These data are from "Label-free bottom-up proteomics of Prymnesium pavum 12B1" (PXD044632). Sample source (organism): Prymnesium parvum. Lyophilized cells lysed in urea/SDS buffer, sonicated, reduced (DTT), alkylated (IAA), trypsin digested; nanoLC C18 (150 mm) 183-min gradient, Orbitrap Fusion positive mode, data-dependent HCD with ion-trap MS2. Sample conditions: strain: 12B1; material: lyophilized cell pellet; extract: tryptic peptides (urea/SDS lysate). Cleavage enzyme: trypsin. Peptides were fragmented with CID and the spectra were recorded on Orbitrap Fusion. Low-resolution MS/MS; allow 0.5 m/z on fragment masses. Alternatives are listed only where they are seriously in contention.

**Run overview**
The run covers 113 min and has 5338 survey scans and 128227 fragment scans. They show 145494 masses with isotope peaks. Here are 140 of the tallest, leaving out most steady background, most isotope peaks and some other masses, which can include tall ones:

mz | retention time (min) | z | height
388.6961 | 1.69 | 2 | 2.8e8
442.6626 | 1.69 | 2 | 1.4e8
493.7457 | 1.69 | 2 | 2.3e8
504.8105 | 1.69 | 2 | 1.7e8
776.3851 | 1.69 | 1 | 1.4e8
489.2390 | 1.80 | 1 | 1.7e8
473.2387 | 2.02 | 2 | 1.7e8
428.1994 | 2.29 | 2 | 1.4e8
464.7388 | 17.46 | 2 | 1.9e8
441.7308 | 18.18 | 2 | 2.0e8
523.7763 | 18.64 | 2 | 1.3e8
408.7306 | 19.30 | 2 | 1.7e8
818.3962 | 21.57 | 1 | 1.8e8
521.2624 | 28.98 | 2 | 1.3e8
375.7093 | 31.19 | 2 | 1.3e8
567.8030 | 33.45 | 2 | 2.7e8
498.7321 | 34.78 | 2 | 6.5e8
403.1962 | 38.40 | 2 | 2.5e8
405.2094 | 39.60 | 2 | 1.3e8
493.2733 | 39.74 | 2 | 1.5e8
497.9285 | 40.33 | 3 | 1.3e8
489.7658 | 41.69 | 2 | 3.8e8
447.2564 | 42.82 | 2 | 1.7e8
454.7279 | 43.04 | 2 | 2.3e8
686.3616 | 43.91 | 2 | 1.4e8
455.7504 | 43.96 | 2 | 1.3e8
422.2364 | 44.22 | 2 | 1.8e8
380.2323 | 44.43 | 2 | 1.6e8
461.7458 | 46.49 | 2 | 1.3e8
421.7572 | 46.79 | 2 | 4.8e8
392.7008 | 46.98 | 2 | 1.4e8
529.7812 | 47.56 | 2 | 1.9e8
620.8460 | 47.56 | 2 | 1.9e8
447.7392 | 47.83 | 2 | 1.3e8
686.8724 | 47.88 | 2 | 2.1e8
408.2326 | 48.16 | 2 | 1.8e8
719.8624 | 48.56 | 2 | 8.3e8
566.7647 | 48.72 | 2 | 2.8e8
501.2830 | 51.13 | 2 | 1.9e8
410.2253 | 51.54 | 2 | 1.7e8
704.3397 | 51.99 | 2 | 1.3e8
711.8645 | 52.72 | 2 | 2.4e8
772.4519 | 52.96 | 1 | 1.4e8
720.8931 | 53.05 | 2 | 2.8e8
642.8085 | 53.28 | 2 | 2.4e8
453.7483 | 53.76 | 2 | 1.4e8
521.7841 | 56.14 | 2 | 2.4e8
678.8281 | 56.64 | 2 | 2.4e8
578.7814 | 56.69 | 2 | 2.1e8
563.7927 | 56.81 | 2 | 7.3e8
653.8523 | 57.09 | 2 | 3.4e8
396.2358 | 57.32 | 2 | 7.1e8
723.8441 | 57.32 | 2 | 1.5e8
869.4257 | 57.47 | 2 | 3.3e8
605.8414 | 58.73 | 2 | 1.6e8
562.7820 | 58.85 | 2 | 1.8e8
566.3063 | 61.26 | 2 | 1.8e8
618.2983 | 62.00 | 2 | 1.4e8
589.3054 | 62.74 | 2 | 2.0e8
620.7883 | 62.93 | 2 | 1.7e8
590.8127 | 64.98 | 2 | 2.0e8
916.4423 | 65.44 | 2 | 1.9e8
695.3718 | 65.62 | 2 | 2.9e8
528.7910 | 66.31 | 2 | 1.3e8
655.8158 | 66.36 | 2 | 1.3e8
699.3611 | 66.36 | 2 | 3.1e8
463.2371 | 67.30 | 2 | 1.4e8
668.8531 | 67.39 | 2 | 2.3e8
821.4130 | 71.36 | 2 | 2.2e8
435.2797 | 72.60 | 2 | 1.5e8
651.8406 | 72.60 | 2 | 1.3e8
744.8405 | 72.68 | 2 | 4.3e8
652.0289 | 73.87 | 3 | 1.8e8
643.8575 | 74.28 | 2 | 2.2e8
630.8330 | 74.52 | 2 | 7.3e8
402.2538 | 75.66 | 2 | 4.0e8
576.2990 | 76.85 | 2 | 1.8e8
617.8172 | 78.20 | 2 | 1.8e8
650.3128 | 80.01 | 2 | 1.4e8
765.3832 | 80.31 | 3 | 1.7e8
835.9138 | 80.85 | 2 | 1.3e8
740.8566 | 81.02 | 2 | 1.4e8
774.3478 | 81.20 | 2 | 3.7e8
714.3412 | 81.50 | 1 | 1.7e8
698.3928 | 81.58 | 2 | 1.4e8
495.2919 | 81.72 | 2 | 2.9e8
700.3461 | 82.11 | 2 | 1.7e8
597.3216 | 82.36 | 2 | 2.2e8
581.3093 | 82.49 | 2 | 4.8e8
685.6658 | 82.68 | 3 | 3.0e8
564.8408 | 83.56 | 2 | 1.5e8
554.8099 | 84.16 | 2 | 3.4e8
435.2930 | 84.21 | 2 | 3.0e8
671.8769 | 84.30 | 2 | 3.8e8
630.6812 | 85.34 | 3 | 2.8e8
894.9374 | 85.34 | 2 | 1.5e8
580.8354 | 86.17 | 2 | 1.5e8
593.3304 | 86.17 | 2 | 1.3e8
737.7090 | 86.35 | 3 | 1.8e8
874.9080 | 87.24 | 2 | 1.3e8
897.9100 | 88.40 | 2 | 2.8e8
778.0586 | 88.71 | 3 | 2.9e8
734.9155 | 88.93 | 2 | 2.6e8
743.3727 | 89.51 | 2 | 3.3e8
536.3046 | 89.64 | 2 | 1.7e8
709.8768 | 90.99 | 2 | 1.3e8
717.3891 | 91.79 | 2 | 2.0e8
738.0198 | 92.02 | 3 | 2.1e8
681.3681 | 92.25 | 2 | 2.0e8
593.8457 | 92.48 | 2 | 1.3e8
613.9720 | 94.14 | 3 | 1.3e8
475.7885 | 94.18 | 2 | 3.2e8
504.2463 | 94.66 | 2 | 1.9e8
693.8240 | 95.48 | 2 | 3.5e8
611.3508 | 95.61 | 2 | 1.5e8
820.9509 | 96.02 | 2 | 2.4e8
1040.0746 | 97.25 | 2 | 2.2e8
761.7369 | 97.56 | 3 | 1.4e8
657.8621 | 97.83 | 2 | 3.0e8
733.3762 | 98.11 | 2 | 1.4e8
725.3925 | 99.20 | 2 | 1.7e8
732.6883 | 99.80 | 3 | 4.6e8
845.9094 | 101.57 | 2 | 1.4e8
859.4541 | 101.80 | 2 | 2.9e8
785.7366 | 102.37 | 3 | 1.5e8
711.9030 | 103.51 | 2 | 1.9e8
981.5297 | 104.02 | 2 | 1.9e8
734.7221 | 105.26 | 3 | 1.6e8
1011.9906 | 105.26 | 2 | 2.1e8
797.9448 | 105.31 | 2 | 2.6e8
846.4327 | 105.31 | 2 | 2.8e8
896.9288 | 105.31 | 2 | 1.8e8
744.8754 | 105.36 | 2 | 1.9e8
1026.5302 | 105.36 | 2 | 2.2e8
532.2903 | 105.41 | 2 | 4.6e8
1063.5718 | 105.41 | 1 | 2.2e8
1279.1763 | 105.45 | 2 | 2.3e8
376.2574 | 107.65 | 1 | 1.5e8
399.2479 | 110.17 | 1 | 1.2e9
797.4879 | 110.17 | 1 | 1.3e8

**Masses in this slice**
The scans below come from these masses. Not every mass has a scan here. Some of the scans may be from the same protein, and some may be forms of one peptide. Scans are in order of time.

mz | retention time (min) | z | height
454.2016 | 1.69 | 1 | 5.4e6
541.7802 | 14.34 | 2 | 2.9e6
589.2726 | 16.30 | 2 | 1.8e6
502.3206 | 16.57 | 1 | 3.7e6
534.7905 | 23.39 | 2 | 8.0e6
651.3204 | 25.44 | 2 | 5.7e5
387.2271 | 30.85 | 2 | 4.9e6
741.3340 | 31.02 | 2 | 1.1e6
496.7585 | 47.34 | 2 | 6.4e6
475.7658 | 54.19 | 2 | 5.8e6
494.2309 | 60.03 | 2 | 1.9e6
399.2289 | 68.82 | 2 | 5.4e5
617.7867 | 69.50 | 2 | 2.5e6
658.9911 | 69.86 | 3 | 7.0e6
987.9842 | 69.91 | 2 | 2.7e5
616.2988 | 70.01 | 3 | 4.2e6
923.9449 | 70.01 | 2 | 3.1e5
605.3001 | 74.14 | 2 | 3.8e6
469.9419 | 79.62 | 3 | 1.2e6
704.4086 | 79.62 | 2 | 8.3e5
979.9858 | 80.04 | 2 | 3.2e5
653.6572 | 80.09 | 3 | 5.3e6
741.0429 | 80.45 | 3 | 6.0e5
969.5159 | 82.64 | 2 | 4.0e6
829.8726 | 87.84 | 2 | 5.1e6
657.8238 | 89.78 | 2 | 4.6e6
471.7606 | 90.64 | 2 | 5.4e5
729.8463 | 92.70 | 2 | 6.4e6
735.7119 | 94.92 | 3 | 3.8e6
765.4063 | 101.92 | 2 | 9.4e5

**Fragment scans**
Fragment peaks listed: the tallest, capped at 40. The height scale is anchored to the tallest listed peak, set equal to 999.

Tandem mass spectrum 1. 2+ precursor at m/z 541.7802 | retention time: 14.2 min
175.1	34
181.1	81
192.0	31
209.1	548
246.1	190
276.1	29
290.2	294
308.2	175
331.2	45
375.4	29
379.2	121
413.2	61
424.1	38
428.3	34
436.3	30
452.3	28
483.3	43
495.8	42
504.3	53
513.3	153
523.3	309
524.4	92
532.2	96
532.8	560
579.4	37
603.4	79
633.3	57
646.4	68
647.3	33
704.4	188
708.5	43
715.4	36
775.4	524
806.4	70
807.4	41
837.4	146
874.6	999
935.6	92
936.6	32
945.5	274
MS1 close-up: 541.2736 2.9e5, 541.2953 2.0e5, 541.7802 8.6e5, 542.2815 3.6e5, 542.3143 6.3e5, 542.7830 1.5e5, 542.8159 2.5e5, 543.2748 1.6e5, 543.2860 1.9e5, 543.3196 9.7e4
Interpretation: HAVATVEEAR
Estimated probability: 0.99
Alternative assignments: none close
Source protein: Pyruvate carboxylase (AB1Y20_000691, A0AB34K658)
Labelled peaks:
175.1 y1
246.1 y2
375.4 y3
504.3 y4
603.4 y5
704.4 y6
775.4 y7
874.6 y8
945.5 y9
209.1 b2
308.2 b3
379.2 b4
579.4 b6
708.5 b7
837.4 b8
290.2 b3-H2O
181.1 a2
452.3 a5
532.8 p-H2O²⁺

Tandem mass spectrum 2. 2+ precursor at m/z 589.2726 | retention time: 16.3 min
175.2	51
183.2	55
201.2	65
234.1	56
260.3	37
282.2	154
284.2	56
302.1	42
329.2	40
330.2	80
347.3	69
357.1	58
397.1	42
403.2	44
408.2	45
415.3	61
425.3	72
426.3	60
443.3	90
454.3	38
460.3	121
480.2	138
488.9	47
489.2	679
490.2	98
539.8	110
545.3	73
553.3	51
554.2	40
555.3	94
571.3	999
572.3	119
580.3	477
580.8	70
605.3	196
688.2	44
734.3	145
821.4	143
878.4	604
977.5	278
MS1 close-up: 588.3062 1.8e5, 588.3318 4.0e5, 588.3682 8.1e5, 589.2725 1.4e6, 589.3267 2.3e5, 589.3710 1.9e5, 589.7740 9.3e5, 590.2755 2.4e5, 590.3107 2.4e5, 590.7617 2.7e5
Interpretation: VTVGSEDSNNR
Estimated probability: 0.99
Alternative assignments: none close
Source protein: Imidazole acetol-phosphate transaminase (AB1Y20_019161, A0AB34JTP3)
Labelled peaks:
175.2 y1
403.2 y3
490.2 y4
605.3 y5
734.3 y6
821.4 y7
878.4 y8
977.5 y9
489.2 y9²⁺
539.8 y10²⁺
201.2 b2
357.1 b4
688.2 b7
480.2 y9-H2O²⁺
183.2 b2-H2O
282.2 b3-H2O
555.3 b6-H2O
329.2 a4
545.3 a6
580.3 p-H2O²⁺

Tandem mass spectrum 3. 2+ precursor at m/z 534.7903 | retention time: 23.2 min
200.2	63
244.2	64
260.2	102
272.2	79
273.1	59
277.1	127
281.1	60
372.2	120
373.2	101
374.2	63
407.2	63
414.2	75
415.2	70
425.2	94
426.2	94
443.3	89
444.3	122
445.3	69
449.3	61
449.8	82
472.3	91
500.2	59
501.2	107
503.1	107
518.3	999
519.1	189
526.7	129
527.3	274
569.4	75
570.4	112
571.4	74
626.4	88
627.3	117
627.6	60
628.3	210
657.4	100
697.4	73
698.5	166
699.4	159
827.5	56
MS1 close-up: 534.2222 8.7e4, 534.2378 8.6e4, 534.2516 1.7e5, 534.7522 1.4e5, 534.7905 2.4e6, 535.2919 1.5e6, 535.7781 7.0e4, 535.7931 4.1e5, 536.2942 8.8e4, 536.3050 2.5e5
Interpretation: TAAGAAGPVTPR
Estimated probability: 0.99
Alternative assignments: none close
Source protein: Pyruvate carboxylase (AB1Y20_000691, A0AB34K658)
Labelled peaks:
272.2 y2
373.2 y3
472.3 y4
569.4 y5
626.4 y6
697.4 y7
244.2 b3
372.2 b5
443.3 b6
500.2 b7
425.2 b6-H2O

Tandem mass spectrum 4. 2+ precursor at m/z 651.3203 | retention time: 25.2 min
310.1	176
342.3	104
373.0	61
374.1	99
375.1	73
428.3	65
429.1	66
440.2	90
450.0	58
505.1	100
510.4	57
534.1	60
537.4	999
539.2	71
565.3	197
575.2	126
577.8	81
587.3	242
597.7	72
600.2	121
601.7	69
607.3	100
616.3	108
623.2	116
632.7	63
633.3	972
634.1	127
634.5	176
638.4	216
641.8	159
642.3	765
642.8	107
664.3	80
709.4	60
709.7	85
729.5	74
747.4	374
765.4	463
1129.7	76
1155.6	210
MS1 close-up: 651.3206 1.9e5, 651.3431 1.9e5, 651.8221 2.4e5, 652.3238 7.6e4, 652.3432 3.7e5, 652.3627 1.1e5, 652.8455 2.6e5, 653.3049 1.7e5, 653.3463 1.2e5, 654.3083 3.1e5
Interpretation: ATSDAM(+15.99)ATPPPVK
Estimated probability: 0.99
Alternative assignments: none close
Source protein: Pyruvate carboxylase (AB1Y20_000691, A0AB34K658)
Labelled peaks:
440.2 y4
537.4 y5
638.4 y6
709.4 y7
1129.7 y11
664.3 b7
765.4 b8
1155.6 b12
428.3 b5-H2O
575.2 b6-H2O
747.4 b8-H2O
565.3 a6 or y11²⁺
642.3 p-H2O²⁺

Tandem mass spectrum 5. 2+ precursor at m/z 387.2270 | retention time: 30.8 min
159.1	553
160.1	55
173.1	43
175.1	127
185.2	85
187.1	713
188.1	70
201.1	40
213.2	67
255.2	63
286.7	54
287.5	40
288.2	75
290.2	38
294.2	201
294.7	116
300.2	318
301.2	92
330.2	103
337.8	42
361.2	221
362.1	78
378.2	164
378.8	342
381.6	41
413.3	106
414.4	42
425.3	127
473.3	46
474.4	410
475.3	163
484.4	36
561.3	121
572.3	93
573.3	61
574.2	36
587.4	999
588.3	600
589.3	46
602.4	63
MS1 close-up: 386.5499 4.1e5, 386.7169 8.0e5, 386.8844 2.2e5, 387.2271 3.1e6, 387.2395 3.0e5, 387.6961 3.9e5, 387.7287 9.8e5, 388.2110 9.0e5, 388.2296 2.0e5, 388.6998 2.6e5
Interpretation: SVIIADR
Estimated probability: 0.80
Alternative assignments: something else, 0.20
Source protein: Pyruvate carboxylase (AB1Y20_000691, A0AB34K658), if the peptide is right
Labelled peaks:
175.1 y1
290.2 y2
361.2 y3
474.4 y4
587.4 y5
294.2 y5²⁺
187.1 b2
300.2 b3
413.3 b4
484.4 b5
159.1 a2
378.2 p-H2O²⁺
362.1 y3+i
414.4 b4+i
475.3 y4+i

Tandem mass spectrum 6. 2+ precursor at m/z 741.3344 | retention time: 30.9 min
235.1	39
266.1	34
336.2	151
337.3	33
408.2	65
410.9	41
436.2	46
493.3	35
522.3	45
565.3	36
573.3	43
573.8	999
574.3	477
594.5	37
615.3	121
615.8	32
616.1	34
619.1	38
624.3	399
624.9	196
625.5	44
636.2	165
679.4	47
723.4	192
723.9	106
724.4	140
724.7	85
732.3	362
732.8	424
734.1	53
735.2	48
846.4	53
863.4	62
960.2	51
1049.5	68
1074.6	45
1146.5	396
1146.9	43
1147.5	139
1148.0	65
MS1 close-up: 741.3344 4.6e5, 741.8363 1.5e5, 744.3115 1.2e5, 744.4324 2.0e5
Interpretation: AYTPGEQVNNC(+57.02)TK
Estimated probability: 0.99
Alternative assignments: none close
Source protein: Imidazole acetol-phosphate transaminase (AB1Y20_019161, A0AB34JTP3)
Labelled peaks:
408.2 y3
522.3 y4
636.2 y5
863.4 y7
1049.5 y9
1146.5 y10
573.8 y10²⁺
624.3 y11²⁺
235.1 b2
336.2 b3
1074.6 b10
615.3 y11-H2O²⁺
732.3 p-H2O²⁺

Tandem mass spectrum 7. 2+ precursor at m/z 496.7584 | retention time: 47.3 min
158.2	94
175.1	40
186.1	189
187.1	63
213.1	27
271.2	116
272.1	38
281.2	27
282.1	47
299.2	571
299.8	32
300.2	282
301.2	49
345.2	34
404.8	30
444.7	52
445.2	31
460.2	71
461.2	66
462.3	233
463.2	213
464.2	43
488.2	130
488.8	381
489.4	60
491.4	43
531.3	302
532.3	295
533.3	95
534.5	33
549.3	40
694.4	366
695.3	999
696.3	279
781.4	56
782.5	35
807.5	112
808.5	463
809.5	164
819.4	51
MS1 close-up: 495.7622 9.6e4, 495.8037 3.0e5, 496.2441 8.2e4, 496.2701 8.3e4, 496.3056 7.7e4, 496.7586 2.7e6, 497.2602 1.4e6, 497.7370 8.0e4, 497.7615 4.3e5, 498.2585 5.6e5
Interpretation: NALYADAVR
Estimated probability: 0.99
Alternative assignments: none close
Source protein: Pyruvate carboxylase (AB1Y20_000691, A0AB34K658)
Labelled peaks:
175.1 y1
345.2 y3
460.2 y4
531.3 y5
694.4 y6
807.5 y7
186.1 b2
299.2 b3
462.3 b4
281.2 b3-H2O
282.1 b3-NH3
445.2 b4-NH3
271.2 a3
158.2 a2 or y1-NH3

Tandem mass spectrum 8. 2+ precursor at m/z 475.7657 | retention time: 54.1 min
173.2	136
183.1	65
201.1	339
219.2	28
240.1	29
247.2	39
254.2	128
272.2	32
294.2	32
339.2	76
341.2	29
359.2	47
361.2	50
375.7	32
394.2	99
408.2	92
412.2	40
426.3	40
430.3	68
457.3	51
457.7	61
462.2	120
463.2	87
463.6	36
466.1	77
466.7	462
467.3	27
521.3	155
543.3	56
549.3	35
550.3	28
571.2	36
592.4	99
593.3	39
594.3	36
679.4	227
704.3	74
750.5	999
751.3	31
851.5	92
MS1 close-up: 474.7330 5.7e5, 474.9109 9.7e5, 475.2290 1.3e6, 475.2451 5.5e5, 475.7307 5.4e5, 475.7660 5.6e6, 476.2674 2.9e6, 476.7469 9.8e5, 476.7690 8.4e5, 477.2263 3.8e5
Interpretation: VTASALNFK
Estimated probability: 0.99
Alternative assignments: none close
Source protein: Pyruvate carboxylase (AB1Y20_000691, A0AB34K658)
Labelled peaks:
294.2 y2
408.2 y3
521.3 y4
592.4 y5
679.4 y6
750.5 y7
375.7 y7²⁺
851.5 y8
426.3 y8²⁺
201.1 b2
272.2 b3
359.2 b4
430.3 b5
543.3 b6
183.1 b2-H2O
254.2 b3-H2O
341.2 b4-H2O
412.2 b5-H2O
173.2 a2
466.7 p-H2O²⁺
593.3 y5+i
751.3 y7+i

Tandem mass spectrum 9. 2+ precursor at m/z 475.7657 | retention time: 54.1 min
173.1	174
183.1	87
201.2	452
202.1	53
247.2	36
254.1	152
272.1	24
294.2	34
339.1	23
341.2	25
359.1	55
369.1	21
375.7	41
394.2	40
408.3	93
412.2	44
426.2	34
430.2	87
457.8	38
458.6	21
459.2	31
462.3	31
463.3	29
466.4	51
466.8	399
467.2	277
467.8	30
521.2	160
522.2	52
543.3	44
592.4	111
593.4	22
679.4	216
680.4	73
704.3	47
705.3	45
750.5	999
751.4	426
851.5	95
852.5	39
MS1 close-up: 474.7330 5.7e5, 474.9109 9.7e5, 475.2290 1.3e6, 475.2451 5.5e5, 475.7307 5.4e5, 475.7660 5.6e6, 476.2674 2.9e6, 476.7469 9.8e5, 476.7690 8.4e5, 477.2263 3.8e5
Same precursor as scan 8 and at about the same time. Recurring here: scan 8's b6, y2, y3, y4, y5, y6, y7 and y8.
Interpretation: VTASALNFK
Estimated probability: 0.99
Alternative assignments: none close
Source protein: Pyruvate carboxylase (AB1Y20_000691, A0AB34K658)
Labelled peaks:
294.2 y2
408.3 y3
521.2 y4
592.4 y5
679.4 y6
750.5 y7
851.5 y8
201.2 b2
272.1 b3
359.1 b4
430.2 b5
543.3 b6
183.1 b2-H2O
254.1 b3-H2O
341.2 b4-H2O
412.2 b5-H2O
173.1 a2
466.8 p-H2O²⁺
522.2 y4+i
593.4 y5+i
680.4 y6+i
751.4 y7+i
852.5 y8+i

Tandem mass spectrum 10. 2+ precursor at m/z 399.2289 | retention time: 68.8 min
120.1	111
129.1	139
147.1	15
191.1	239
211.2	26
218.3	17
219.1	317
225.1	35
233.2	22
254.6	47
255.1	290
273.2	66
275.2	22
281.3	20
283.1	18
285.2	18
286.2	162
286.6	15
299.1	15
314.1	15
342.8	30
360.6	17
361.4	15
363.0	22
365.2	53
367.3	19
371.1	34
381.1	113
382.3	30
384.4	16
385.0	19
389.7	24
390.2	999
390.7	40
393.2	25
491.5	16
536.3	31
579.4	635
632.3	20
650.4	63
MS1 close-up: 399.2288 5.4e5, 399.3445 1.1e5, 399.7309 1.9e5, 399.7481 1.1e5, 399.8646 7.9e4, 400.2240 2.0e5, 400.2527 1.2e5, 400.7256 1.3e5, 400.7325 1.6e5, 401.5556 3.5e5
Interpretation: FATLFAK
Estimated probability: 0.70
Alternative assignments: something else, 0.30
Source protein: Thioesterase domain-containing protein (AB1Y20_023469, A0AB34JFJ6), if the peptide is right
Labelled peaks:
365.2 y3
579.4 y5
650.4 y6
219.1 b2
129.1 y1-H2O
632.3 y6-H2O
191.1 a2
390.2 p-H2O²⁺

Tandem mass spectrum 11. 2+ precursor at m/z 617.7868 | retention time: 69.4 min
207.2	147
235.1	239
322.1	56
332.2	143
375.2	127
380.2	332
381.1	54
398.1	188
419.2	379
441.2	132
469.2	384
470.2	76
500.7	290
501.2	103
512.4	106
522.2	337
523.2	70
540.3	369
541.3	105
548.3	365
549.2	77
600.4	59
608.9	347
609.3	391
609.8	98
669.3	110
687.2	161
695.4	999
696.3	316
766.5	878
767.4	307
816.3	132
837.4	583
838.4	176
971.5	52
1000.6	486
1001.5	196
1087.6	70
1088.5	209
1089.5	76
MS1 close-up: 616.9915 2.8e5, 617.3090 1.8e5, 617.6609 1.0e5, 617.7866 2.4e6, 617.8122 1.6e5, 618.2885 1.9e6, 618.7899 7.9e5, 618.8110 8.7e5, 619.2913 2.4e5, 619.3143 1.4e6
Interpretation: FSYAAFESGQK
Estimated probability: 0.99
Alternative assignments: none close
Source protein: Pyruvate carboxylase (AB1Y20_000691, A0AB34K658)
Labelled peaks:
332.2 y3
419.2 y4
548.3 y5
695.4 y6
766.5 y7
837.4 y8
1000.6 y9
500.7 y9²⁺
1087.6 y10
235.1 b2
398.1 b3
469.2 b4
540.3 b5
687.2 b6
816.3 b7
1088.5 b10
380.2 b3-H2O
522.2 b5-H2O
669.3 b6-H2O
207.2 a2
441.2 a4
608.9 p-H2O²⁺
381.1 b3-H2O+i
470.2 b4+i
523.2 b5-H2O+i
541.3 b5+i
549.2 y5+i
696.3 y6+i
767.4 y7+i
838.4 y8+i
1001.5 y9+i
1089.5 b10+i

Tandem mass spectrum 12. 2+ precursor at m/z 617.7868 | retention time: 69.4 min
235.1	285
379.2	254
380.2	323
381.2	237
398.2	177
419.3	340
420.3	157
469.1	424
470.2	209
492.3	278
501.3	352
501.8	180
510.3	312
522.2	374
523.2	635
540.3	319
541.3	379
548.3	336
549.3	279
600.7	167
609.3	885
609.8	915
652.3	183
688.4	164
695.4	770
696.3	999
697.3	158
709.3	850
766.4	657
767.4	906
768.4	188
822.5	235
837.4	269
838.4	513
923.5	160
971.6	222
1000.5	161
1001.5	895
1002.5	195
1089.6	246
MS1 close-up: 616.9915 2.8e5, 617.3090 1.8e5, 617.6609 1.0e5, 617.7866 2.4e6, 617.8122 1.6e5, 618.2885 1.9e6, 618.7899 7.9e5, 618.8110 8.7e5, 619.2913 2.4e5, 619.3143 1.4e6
The same precursor as scan 11 and at about the same time. Shared peaks include that scan's b4, b5, y4, y5, y6, y7, y8 and y9.
Interpretation: FSYAAFESGQK
Estimated probability: 0.99
Alternative assignments: none close
Source protein: Pyruvate carboxylase (AB1Y20_000691, A0AB34K658)
Labelled peaks:
419.3 y4
548.3 y5
695.4 y6
766.4 y7
837.4 y8
1000.5 y9
235.1 b2
398.2 b3
469.1 b4
540.3 b5
380.2 b3-H2O
522.2 b5-H2O

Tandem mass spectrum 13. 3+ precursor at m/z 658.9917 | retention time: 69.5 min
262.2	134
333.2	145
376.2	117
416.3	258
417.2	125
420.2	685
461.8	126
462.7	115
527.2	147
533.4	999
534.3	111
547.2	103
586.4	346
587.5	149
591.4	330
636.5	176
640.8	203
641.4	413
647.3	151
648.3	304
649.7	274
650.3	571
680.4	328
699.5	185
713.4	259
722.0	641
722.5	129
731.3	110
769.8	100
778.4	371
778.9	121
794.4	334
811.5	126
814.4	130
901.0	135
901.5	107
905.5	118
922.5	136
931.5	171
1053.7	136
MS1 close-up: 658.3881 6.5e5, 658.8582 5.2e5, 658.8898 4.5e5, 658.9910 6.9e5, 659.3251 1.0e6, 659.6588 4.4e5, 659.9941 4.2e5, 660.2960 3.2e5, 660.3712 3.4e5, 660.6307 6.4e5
Interpretation: IVM(+15.99)HQGELEQNFLSASR
Estimated probability: 0.99
Alternative assignments: none close
Source protein: Pyruvate carboxylase (AB1Y20_000691, A0AB34K658)
Labelled peaks:
262.2 y2
333.2 y3
420.2 y4
533.4 y5
680.4 y6
794.4 y7
922.5 y8
461.8 y8²⁺
647.3 y11²⁺
931.5 y16²⁺
811.5 b7
1053.7 b9
527.2 b9²⁺
591.4 b10²⁺
648.3 b11²⁺
722.0 b12²⁺
778.4 b13²⁺
901.0 b16²⁺
905.5 y8-NH3
534.3 y5+i

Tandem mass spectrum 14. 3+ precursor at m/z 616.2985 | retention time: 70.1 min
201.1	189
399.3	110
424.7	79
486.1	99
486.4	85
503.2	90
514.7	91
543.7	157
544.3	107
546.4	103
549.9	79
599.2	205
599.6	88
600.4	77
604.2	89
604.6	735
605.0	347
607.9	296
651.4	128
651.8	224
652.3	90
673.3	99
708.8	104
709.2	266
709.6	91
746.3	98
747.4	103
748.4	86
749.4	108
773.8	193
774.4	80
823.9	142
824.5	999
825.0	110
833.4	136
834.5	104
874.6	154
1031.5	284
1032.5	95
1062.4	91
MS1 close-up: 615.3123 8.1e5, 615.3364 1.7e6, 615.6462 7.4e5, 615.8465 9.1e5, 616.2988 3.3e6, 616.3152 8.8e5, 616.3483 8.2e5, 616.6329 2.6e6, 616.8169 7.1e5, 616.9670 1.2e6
Interpretation: VTTEDPIQDFRPDTGR
Estimated probability: 0.90
Alternative assignments: none close
Source protein: Pyruvate carboxylase (AB1Y20_000691, A0AB34K658)
Labelled peaks:
424.7 y7²⁺
651.4 y11²⁺
709.2 y12²⁺
773.8 y13²⁺
823.9 y14²⁺
549.9 y14³⁺
874.6 y15²⁺
201.1 b2
546.4 y9²⁺ or b5

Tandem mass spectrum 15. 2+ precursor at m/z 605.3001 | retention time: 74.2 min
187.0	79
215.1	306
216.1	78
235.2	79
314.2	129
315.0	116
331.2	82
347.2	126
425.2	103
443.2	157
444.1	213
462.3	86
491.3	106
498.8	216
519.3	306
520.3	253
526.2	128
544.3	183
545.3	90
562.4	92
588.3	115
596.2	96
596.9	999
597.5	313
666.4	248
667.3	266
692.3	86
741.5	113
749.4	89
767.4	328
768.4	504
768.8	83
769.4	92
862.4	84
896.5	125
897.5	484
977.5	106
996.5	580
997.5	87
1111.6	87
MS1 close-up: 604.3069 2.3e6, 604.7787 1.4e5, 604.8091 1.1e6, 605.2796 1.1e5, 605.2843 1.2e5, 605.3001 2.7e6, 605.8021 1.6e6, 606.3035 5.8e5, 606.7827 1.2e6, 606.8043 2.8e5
Interpretation: VDVETFGDISK
Estimated probability: 0.99
Alternative assignments: none close
Source protein: Pyruvate carboxylase (AB1Y20_000691, A0AB34K658)
Labelled peaks:
347.2 y3
462.3 y4
519.3 y5
666.4 y6
767.4 y7
896.5 y8
215.1 b2
314.2 b3
443.2 b4
544.3 b5
749.4 y7-H2O
977.5 y9-H2O
425.2 b4-H2O
526.2 b5-H2O
187.0 a2
596.2 p-H2O²⁺

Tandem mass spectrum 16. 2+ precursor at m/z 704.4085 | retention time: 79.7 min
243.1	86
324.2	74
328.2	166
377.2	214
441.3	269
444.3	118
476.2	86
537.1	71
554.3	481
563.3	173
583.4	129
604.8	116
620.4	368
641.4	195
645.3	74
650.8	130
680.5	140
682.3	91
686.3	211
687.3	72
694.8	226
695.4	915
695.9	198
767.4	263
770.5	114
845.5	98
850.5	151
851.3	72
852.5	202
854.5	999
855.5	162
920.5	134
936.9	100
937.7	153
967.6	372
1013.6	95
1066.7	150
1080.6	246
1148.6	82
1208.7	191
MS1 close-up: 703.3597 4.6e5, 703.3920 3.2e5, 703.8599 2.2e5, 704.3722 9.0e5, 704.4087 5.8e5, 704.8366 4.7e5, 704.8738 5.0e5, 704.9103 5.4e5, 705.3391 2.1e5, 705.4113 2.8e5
Interpretation: ELVESGIHVLAIK
Estimated probability: 0.99
Alternative assignments: none close
Source protein: Pyruvate carboxylase (AB1Y20_000691, A0AB34K658)
Labelled peaks:
444.3 y4
680.5 y6
850.5 y8
937.7 y9
1066.7 y10
583.4 y11²⁺
243.1 b2
1148.6 b11
324.2 b3-H2O
695.4 p-H2O²⁺

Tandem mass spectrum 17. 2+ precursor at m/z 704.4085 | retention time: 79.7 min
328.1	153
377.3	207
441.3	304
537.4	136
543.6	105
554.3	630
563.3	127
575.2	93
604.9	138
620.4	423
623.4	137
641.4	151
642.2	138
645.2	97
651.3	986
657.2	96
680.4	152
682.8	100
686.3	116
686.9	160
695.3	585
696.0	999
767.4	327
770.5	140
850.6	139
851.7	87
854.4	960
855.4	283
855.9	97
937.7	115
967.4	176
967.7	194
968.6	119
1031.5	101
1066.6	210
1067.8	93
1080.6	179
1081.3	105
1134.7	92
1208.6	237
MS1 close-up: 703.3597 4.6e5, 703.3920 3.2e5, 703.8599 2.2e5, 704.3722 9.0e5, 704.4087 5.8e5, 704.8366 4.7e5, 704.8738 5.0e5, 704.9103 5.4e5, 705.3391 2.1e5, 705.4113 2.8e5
Same precursor as scan 16 and at about the same time. The peaks in common include scan 16's y6, y8, y9 and y10.
Interpretation: ELVESGIHVLAIK
Estimated probability: 0.99
Alternative assignments: none close
Source protein: Pyruvate carboxylase (AB1Y20_000691, A0AB34K658)
Labelled peaks:
543.6 y5
680.4 y6
850.6 y8
937.7 y9
1066.6 y10
695.3 p-H2O²⁺
851.7 y8+i
1067.8 y10+i

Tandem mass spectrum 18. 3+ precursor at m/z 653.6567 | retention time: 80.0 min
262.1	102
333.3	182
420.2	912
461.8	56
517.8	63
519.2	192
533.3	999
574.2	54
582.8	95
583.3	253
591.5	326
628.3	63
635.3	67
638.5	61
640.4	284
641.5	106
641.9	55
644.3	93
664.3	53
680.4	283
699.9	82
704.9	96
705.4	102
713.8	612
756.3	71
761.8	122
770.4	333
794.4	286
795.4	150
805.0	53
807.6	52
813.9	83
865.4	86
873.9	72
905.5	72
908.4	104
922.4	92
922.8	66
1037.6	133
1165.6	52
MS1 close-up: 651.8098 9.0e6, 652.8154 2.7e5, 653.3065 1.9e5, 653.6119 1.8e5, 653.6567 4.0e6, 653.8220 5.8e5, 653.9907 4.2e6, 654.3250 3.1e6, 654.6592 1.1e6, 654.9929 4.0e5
Compared with scan 13, the neutral mass is about 16.01 Da lighter. The peaks in common include that scan's y2, y3, y4, y5, y6, y7, y8 and y8²⁺. Shifted by that mass, divided by the ion's charge: scan 13's b9 to 1037.6, b9²⁺ to 519.2, b11²⁺ to 640.4, b12²⁺ to 713.8, b13²⁺ to 770.4.
Interpretation: IVMHQGELEQNFLSASR
Estimated probability: 0.99
Alternative assignments: none close
Source protein: Pyruvate carboxylase (AB1Y20_000691, A0AB34K658)
Labelled peaks:
262.1 y2
333.3 y3
420.2 y4
533.3 y5
680.4 y6
794.4 y7
922.4 y8
461.8 y8²⁺
582.8 y10²⁺
873.9 y15²⁺
908.4 b8
1037.6 b9
519.2 b9²⁺
1165.6 b10
640.4 b11²⁺
713.8 b12²⁺
770.4 b13²⁺
813.9 b14²⁺
905.5 y8-NH3
704.9 b12-H2O²⁺
805.0 b14-H2O²⁺
865.4 y15-NH3²⁺ or y15-H2O²⁺

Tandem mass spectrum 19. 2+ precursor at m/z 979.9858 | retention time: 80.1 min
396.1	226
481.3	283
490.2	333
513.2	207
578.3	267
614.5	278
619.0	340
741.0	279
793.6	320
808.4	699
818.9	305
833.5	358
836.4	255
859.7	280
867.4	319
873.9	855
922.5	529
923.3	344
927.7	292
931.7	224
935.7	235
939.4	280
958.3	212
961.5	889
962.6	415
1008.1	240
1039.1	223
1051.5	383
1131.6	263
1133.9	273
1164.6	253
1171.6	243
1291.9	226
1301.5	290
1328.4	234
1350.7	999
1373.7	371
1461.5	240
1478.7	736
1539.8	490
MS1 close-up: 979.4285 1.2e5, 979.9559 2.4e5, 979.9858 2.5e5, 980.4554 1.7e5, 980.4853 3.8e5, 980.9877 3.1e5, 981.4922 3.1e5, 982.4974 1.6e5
Interpretation: IVMHQGELEQNFLSASR
Estimated probability: 0.99
Alternative assignments: none close
Source protein: Pyruvate carboxylase (AB1Y20_000691, A0AB34K658)
Labelled peaks:
922.5 y8
1051.5 y9
1164.6 y10
1350.7 y12
1478.7 y13
808.4 y14²⁺
873.9 y15²⁺
481.3 b4
1539.8 b13
923.3 y8+i

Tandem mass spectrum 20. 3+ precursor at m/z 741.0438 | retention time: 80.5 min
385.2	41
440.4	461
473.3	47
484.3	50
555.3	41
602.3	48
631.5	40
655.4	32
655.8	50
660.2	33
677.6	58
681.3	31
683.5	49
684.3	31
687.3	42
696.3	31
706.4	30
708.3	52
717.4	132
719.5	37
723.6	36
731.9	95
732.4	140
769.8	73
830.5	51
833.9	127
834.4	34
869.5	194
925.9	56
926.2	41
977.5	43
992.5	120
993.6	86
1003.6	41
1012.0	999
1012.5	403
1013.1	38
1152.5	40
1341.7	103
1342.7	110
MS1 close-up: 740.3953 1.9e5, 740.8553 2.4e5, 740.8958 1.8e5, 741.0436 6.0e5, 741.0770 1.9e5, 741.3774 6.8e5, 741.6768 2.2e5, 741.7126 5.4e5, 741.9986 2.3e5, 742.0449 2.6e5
Interpretation: VVGDLAQFM(+15.99)TANKLDEAQVR
Estimated probability: 0.99
Alternative assignments: none close
Source protein: Pyruvate carboxylase (AB1Y20_000691, A0AB34K658)
Labelled peaks:
473.3 y4
602.3 y5
717.4 y6
769.8 y13²⁺
833.9 y14²⁺
869.5 y15²⁺
926.2 y16²⁺
1012.0 y18²⁺
484.3 b5
555.3 b6
683.5 b7
977.5 b9
385.2 y3-NH3
655.4 a7

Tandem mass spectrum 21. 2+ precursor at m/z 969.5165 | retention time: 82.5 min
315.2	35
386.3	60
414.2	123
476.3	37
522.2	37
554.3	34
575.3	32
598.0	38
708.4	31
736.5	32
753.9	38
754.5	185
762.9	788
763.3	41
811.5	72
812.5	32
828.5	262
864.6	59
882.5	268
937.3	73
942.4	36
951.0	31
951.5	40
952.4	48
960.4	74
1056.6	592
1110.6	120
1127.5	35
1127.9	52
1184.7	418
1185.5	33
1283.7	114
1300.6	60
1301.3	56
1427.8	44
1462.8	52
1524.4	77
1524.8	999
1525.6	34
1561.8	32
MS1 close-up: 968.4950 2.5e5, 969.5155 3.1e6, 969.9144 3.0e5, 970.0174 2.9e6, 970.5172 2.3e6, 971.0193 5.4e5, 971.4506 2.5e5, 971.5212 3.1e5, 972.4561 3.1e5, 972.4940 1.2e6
Interpretation: AVSGVPGSVGAPMPGVVVETK
Estimated probability: 0.99
Alternative assignments: none close
Source protein: Pyruvate carboxylase (AB1Y20_000691, A0AB34K658)
Labelled peaks:
476.3 y4
575.3 y5
828.5 y8
1056.6 y10
1127.5 y11
1184.7 y12
1283.7 y13
1427.8 y15
1524.8 y16
762.9 y16²⁺
315.2 b4
414.2 b5
754.5 b9
882.5 b11
1110.6 b13
1462.8 b17
1561.8 b18
753.9 y16-H2O²⁺
736.5 b9-H2O
864.6 b11-H2O
386.3 a5
951.5 a12
1525.6 y16+i

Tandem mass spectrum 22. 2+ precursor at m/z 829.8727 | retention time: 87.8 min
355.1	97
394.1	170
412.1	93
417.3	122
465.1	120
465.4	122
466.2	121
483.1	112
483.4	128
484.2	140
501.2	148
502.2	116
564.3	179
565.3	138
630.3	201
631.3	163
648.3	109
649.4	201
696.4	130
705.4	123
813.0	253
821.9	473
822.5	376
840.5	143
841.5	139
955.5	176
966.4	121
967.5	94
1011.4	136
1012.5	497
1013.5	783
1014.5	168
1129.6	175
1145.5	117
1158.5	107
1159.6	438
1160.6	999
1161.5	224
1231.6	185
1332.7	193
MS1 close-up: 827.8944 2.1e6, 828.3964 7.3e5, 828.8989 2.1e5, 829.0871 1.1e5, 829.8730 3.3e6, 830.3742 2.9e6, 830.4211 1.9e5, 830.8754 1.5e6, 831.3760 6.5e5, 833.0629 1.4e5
Interpretation: EAQTAFGDGSMFIER
Estimated probability: 0.90
Alternative assignments: none close
Source protein: Pyruvate carboxylase (AB1Y20_000691, A0AB34K658)
Labelled peaks:
417.3 y3
564.3 y4
1011.4 y9
1158.5 y10
501.2 b5
648.3 b6
705.4 b7
822.5 y7-NH3
412.1 b4-H2O
483.4 b5-H2O
484.2 b5-NH3
630.3 b6-H2O

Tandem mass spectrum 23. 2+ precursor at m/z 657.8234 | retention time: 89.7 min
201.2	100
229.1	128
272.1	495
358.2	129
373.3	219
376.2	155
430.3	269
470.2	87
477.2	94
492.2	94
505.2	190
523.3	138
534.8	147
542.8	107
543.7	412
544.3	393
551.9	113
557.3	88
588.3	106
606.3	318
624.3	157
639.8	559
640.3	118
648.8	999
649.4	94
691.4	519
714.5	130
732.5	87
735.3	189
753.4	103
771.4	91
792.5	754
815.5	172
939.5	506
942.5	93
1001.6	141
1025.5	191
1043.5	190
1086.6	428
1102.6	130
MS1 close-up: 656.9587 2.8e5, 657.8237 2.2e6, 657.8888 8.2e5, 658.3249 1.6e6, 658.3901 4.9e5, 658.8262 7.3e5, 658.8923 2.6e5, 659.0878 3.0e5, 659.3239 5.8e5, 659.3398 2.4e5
Interpretation: EVFFTFNGTPR
Estimated probability: 0.99
Alternative assignments: none close
Source protein: Pyruvate carboxylase (AB1Y20_000691, A0AB34K658)
Labelled peaks:
272.1 y2
373.3 y3
430.3 y4
544.3 y5
691.4 y6
792.5 y7
939.5 y8
470.2 y8²⁺
1086.6 y9
543.7 y9²⁺
229.1 b2
376.2 b3
523.3 b4
624.3 b5
771.4 b6
942.5 b8
1043.5 b9
358.2 b3-H2O
505.2 b4-H2O
606.3 b5-H2O
753.4 b6-H2O
1025.5 b9-H2O
201.2 a2
648.8 p-H2O²⁺

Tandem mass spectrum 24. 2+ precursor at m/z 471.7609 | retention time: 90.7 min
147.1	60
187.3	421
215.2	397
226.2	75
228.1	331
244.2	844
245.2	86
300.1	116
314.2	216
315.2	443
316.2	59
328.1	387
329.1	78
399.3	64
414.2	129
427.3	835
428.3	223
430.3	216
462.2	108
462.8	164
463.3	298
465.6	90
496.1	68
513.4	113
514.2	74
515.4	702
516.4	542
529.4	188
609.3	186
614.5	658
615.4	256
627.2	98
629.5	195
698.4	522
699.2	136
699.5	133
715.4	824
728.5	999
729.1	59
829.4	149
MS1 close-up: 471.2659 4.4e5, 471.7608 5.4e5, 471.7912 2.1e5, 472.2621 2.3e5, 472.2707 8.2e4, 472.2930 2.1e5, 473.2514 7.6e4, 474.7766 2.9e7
Interpretation: INWVWPK
Estimated probability: 0.99
Alternative assignments: none close
Source protein: Imidazole acetol-phosphate transaminase (AB1Y20_019161, A0AB34JTP3)
Labelled peaks:
147.1 y1
244.2 y2
430.3 y3
529.4 y4
715.4 y5
829.4 y6
228.1 b2
414.2 b3
513.4 b4
226.2 y2-H2O
462.8 p-H2O²⁺

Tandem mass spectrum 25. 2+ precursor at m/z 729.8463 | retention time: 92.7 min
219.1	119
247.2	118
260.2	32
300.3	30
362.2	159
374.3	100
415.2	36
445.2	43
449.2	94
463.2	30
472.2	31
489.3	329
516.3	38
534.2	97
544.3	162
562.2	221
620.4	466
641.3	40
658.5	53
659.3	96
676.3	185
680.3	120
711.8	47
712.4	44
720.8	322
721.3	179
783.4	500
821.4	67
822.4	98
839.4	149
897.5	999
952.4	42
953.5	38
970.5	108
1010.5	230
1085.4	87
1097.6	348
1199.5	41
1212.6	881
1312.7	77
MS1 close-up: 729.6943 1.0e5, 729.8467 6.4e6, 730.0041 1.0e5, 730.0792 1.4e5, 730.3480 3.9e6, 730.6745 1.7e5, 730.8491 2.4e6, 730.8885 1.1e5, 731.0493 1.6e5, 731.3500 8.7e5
Interpretation: VFDSLNYMDNLK
Estimated probability: 0.99
Alternative assignments: none close
Source protein: Pyruvate carboxylase (AB1Y20_000691, A0AB34K658)
Labelled peaks:
260.2 y2
374.3 y3
489.3 y4
620.4 y5
783.4 y6
897.5 y7
1010.5 y8
1097.6 y9
1212.6 y10
680.3 y11²⁺
247.2 b2
362.2 b3
449.2 b4
562.2 b5
676.3 b6
839.4 b7
970.5 b8
1085.4 b9
1199.5 b10
1312.7 b11
472.2 y4-NH3
544.3 b5-H2O
658.5 b6-H2O
659.3 b6-NH3
821.4 b7-H2O
822.4 b7-NH3
952.4 b8-H2O
219.1 a2
534.2 a5
720.8 p-H2O²⁺

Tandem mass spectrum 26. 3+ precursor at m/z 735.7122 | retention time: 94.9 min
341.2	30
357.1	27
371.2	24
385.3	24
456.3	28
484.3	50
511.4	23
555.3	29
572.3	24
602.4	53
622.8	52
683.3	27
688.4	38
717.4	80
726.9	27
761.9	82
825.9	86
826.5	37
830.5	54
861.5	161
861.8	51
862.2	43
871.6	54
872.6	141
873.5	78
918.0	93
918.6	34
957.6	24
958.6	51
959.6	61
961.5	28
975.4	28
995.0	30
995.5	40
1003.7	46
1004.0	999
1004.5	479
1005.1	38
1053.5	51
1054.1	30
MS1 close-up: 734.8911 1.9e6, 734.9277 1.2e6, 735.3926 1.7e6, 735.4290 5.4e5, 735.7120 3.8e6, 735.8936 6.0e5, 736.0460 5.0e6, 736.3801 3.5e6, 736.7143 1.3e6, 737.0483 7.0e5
Relative to scan 20, the neutral mass is about 15.99 Da lighter. Recurring here: that scan's b5, b6, b7, y5 and y6. Moved by the same mass, divided by the ion's charge: that scan's b9 to 961.5, y13²⁺ to 761.9, y14²⁺ to 825.9, y15²⁺ to 861.5, y16²⁺ to 918.0.
Interpretation: VVGDLAQFMTANKLDEAQVR
Estimated probability: 0.99
Alternative assignments: none close
Source protein: Pyruvate carboxylase (AB1Y20_000691, A0AB34K658)
Labelled peaks:
602.4 y5
717.4 y6
958.6 y8
572.3 y10²⁺
622.8 y11²⁺
761.9 y13²⁺
825.9 y14²⁺
861.5 y15²⁺
918.0 y16²⁺
975.4 y17²⁺
1004.0 y18²⁺
1053.5 y19²⁺
371.2 b4
484.3 b5
555.3 b6
683.3 b7
961.5 b9
385.3 y3-NH3

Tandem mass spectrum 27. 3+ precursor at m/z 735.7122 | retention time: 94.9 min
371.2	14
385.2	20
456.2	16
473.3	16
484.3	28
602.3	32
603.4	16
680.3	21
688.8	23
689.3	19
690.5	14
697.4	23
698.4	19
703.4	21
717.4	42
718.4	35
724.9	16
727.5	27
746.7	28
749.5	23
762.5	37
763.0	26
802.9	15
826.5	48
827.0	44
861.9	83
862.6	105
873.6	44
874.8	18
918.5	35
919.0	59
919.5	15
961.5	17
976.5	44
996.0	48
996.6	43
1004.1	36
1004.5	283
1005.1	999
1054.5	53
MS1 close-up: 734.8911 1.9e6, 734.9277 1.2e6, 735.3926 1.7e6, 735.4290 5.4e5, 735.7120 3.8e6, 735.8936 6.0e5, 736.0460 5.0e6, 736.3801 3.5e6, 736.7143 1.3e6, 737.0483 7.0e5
The same precursor as scan 26 and at about the same time. Shared peaks include that scan's b5, y5, y6, y15²⁺ and y18²⁺.
Interpretation: VVGDLAQFMTANKLDEAQVR
Estimated probability: 0.90
Alternative assignments: none close
Source protein: Pyruvate carboxylase (AB1Y20_000691, A0AB34K658)
Labelled peaks:
602.3 y5
717.4 y6
861.9 y15²⁺
1004.1 y18²⁺
484.3 b5
603.4 y5+i

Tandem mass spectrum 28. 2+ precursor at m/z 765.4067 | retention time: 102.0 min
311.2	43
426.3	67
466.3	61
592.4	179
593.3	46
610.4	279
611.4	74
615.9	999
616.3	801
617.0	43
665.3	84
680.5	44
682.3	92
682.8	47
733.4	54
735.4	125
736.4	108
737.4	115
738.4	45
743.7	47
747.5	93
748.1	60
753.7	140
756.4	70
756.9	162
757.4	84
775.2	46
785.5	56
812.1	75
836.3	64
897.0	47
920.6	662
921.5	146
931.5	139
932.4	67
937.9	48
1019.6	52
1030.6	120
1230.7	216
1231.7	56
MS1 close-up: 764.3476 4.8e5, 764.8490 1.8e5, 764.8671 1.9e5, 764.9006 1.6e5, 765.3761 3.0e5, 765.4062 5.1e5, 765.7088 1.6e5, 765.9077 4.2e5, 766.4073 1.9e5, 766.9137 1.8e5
Interpretation: EAVPNVPFQM(+15.99)LLR
Estimated probability: 0.90
Alternative assignments: none close
Source protein: Pyruvate carboxylase (AB1Y20_000691, A0AB34K658)
Labelled peaks:
920.6 y7
1019.6 y8
1230.7 y10
615.9 y10²⁺
665.3 y11²⁺
610.4 b6
592.4 b6-H2O
836.3 b8-H2O
756.4 p-H2O²⁺
757.4 p-NH3²⁺
611.4 b6+i
921.5 y7+i
1231.7 y10+i

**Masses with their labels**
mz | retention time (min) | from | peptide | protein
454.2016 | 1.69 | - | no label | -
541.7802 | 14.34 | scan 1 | HAVATVEEAR | Pyruvate carboxylase (A0AB34K658)
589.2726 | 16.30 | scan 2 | VTVGSEDSNNR | Imidazole acetol-phosphate transaminase (A0AB34JTP3)
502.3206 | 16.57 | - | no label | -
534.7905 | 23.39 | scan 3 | TAAGAAGPVTPR | Pyruvate carboxylase (A0AB34K658)
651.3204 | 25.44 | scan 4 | ATSDAM(+15.99)ATPPPVK | Pyruvate carboxylase (A0AB34K658)
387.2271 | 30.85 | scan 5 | SVIIADR (uncertain) | Pyruvate carboxylase (A0AB34K658), if the peptide is right
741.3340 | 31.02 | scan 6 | AYTPGEQVNNC(+57.02)TK | Imidazole acetol-phosphate transaminase (A0AB34JTP3)
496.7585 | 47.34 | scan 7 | NALYADAVR | Pyruvate carboxylase (A0AB34K658)
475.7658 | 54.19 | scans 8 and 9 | VTASALNFK | Pyruvate carboxylase (A0AB34K658)
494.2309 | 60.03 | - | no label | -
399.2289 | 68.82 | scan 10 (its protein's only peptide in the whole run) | FATLFAK (uncertain) | Thioesterase domain-containing protein (A0AB34JFJ6), if the peptide is right (rests on one peptide)
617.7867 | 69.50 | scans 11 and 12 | FSYAAFESGQK | Pyruvate carboxylase (A0AB34K658)
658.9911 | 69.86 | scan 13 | IVM(+15.99)HQGELEQNFLSASR | Pyruvate carboxylase (A0AB34K658)
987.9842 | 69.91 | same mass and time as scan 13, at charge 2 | IVM(+15.99)HQGELEQNFLSASR | Pyruvate carboxylase (A0AB34K658)
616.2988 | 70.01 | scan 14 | VTTEDPIQDFRPDTGR | Pyruvate carboxylase (A0AB34K658)
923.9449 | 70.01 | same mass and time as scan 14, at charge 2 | VTTEDPIQDFRPDTGR | Pyruvate carboxylase (A0AB34K658)
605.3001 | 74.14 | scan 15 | VDVETFGDISK | Pyruvate carboxylase (A0AB34K658)
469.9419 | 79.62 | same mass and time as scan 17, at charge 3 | ELVESGIHVLAIK | Pyruvate carboxylase (A0AB34K658)
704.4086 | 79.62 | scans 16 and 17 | ELVESGIHVLAIK | Pyruvate carboxylase (A0AB34K658)
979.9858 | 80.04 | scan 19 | IVMHQGELEQNFLSASR | Pyruvate carboxylase (A0AB34K658)
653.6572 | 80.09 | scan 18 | IVMHQGELEQNFLSASR | Pyruvate carboxylase (A0AB34K658)
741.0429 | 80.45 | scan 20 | VVGDLAQFM(+15.99)TANKLDEAQVR | Pyruvate carboxylase (A0AB34K658)
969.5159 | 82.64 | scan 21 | AVSGVPGSVGAPMPGVVVETK | Pyruvate carboxylase (A0AB34K658)
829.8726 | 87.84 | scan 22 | EAQTAFGDGSMFIER | Pyruvate carboxylase (A0AB34K658)
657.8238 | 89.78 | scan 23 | EVFFTFNGTPR | Pyruvate carboxylase (A0AB34K658)
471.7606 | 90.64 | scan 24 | INWVWPK | Imidazole acetol-phosphate transaminase (A0AB34JTP3)
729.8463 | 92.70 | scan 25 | VFDSLNYMDNLK | Pyruvate carboxylase (A0AB34K658)
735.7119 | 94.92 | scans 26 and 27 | VVGDLAQFMTANKLDEAQVR | Pyruvate carboxylase (A0AB34K658)
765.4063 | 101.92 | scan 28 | EAVPNVPFQM(+15.99)LLR | Pyruvate carboxylase (A0AB34K658)

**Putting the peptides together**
- Scans 1, 3, 4, 7, 8, 9, 11, 12, 13, 14, 15, 16, 17, 18, 19, 20, 21, 22, 23, 25, 26, 27 and 28: 16 peptides of Pyruvate carboxylase (AB1Y20_000691, A0AB34K658). These scans cover residues 28-40, 181-190, 215-246, 301-309, 391-406, 446-454, 530-541, 649-661, 693-704, 746-758, 860-870, 928-947, 1037-1047, 1091-1101 and 1120-1140 of its 1194 residues. Scan 5 may belong here too.
- Scans 2, 6 and 24: 3 peptides of Imidazole acetol-phosphate transaminase (AB1Y20_019161, A0AB34JTP3). These scans cover residues 15-27, 302-308 and 353-363 of its 383 residues.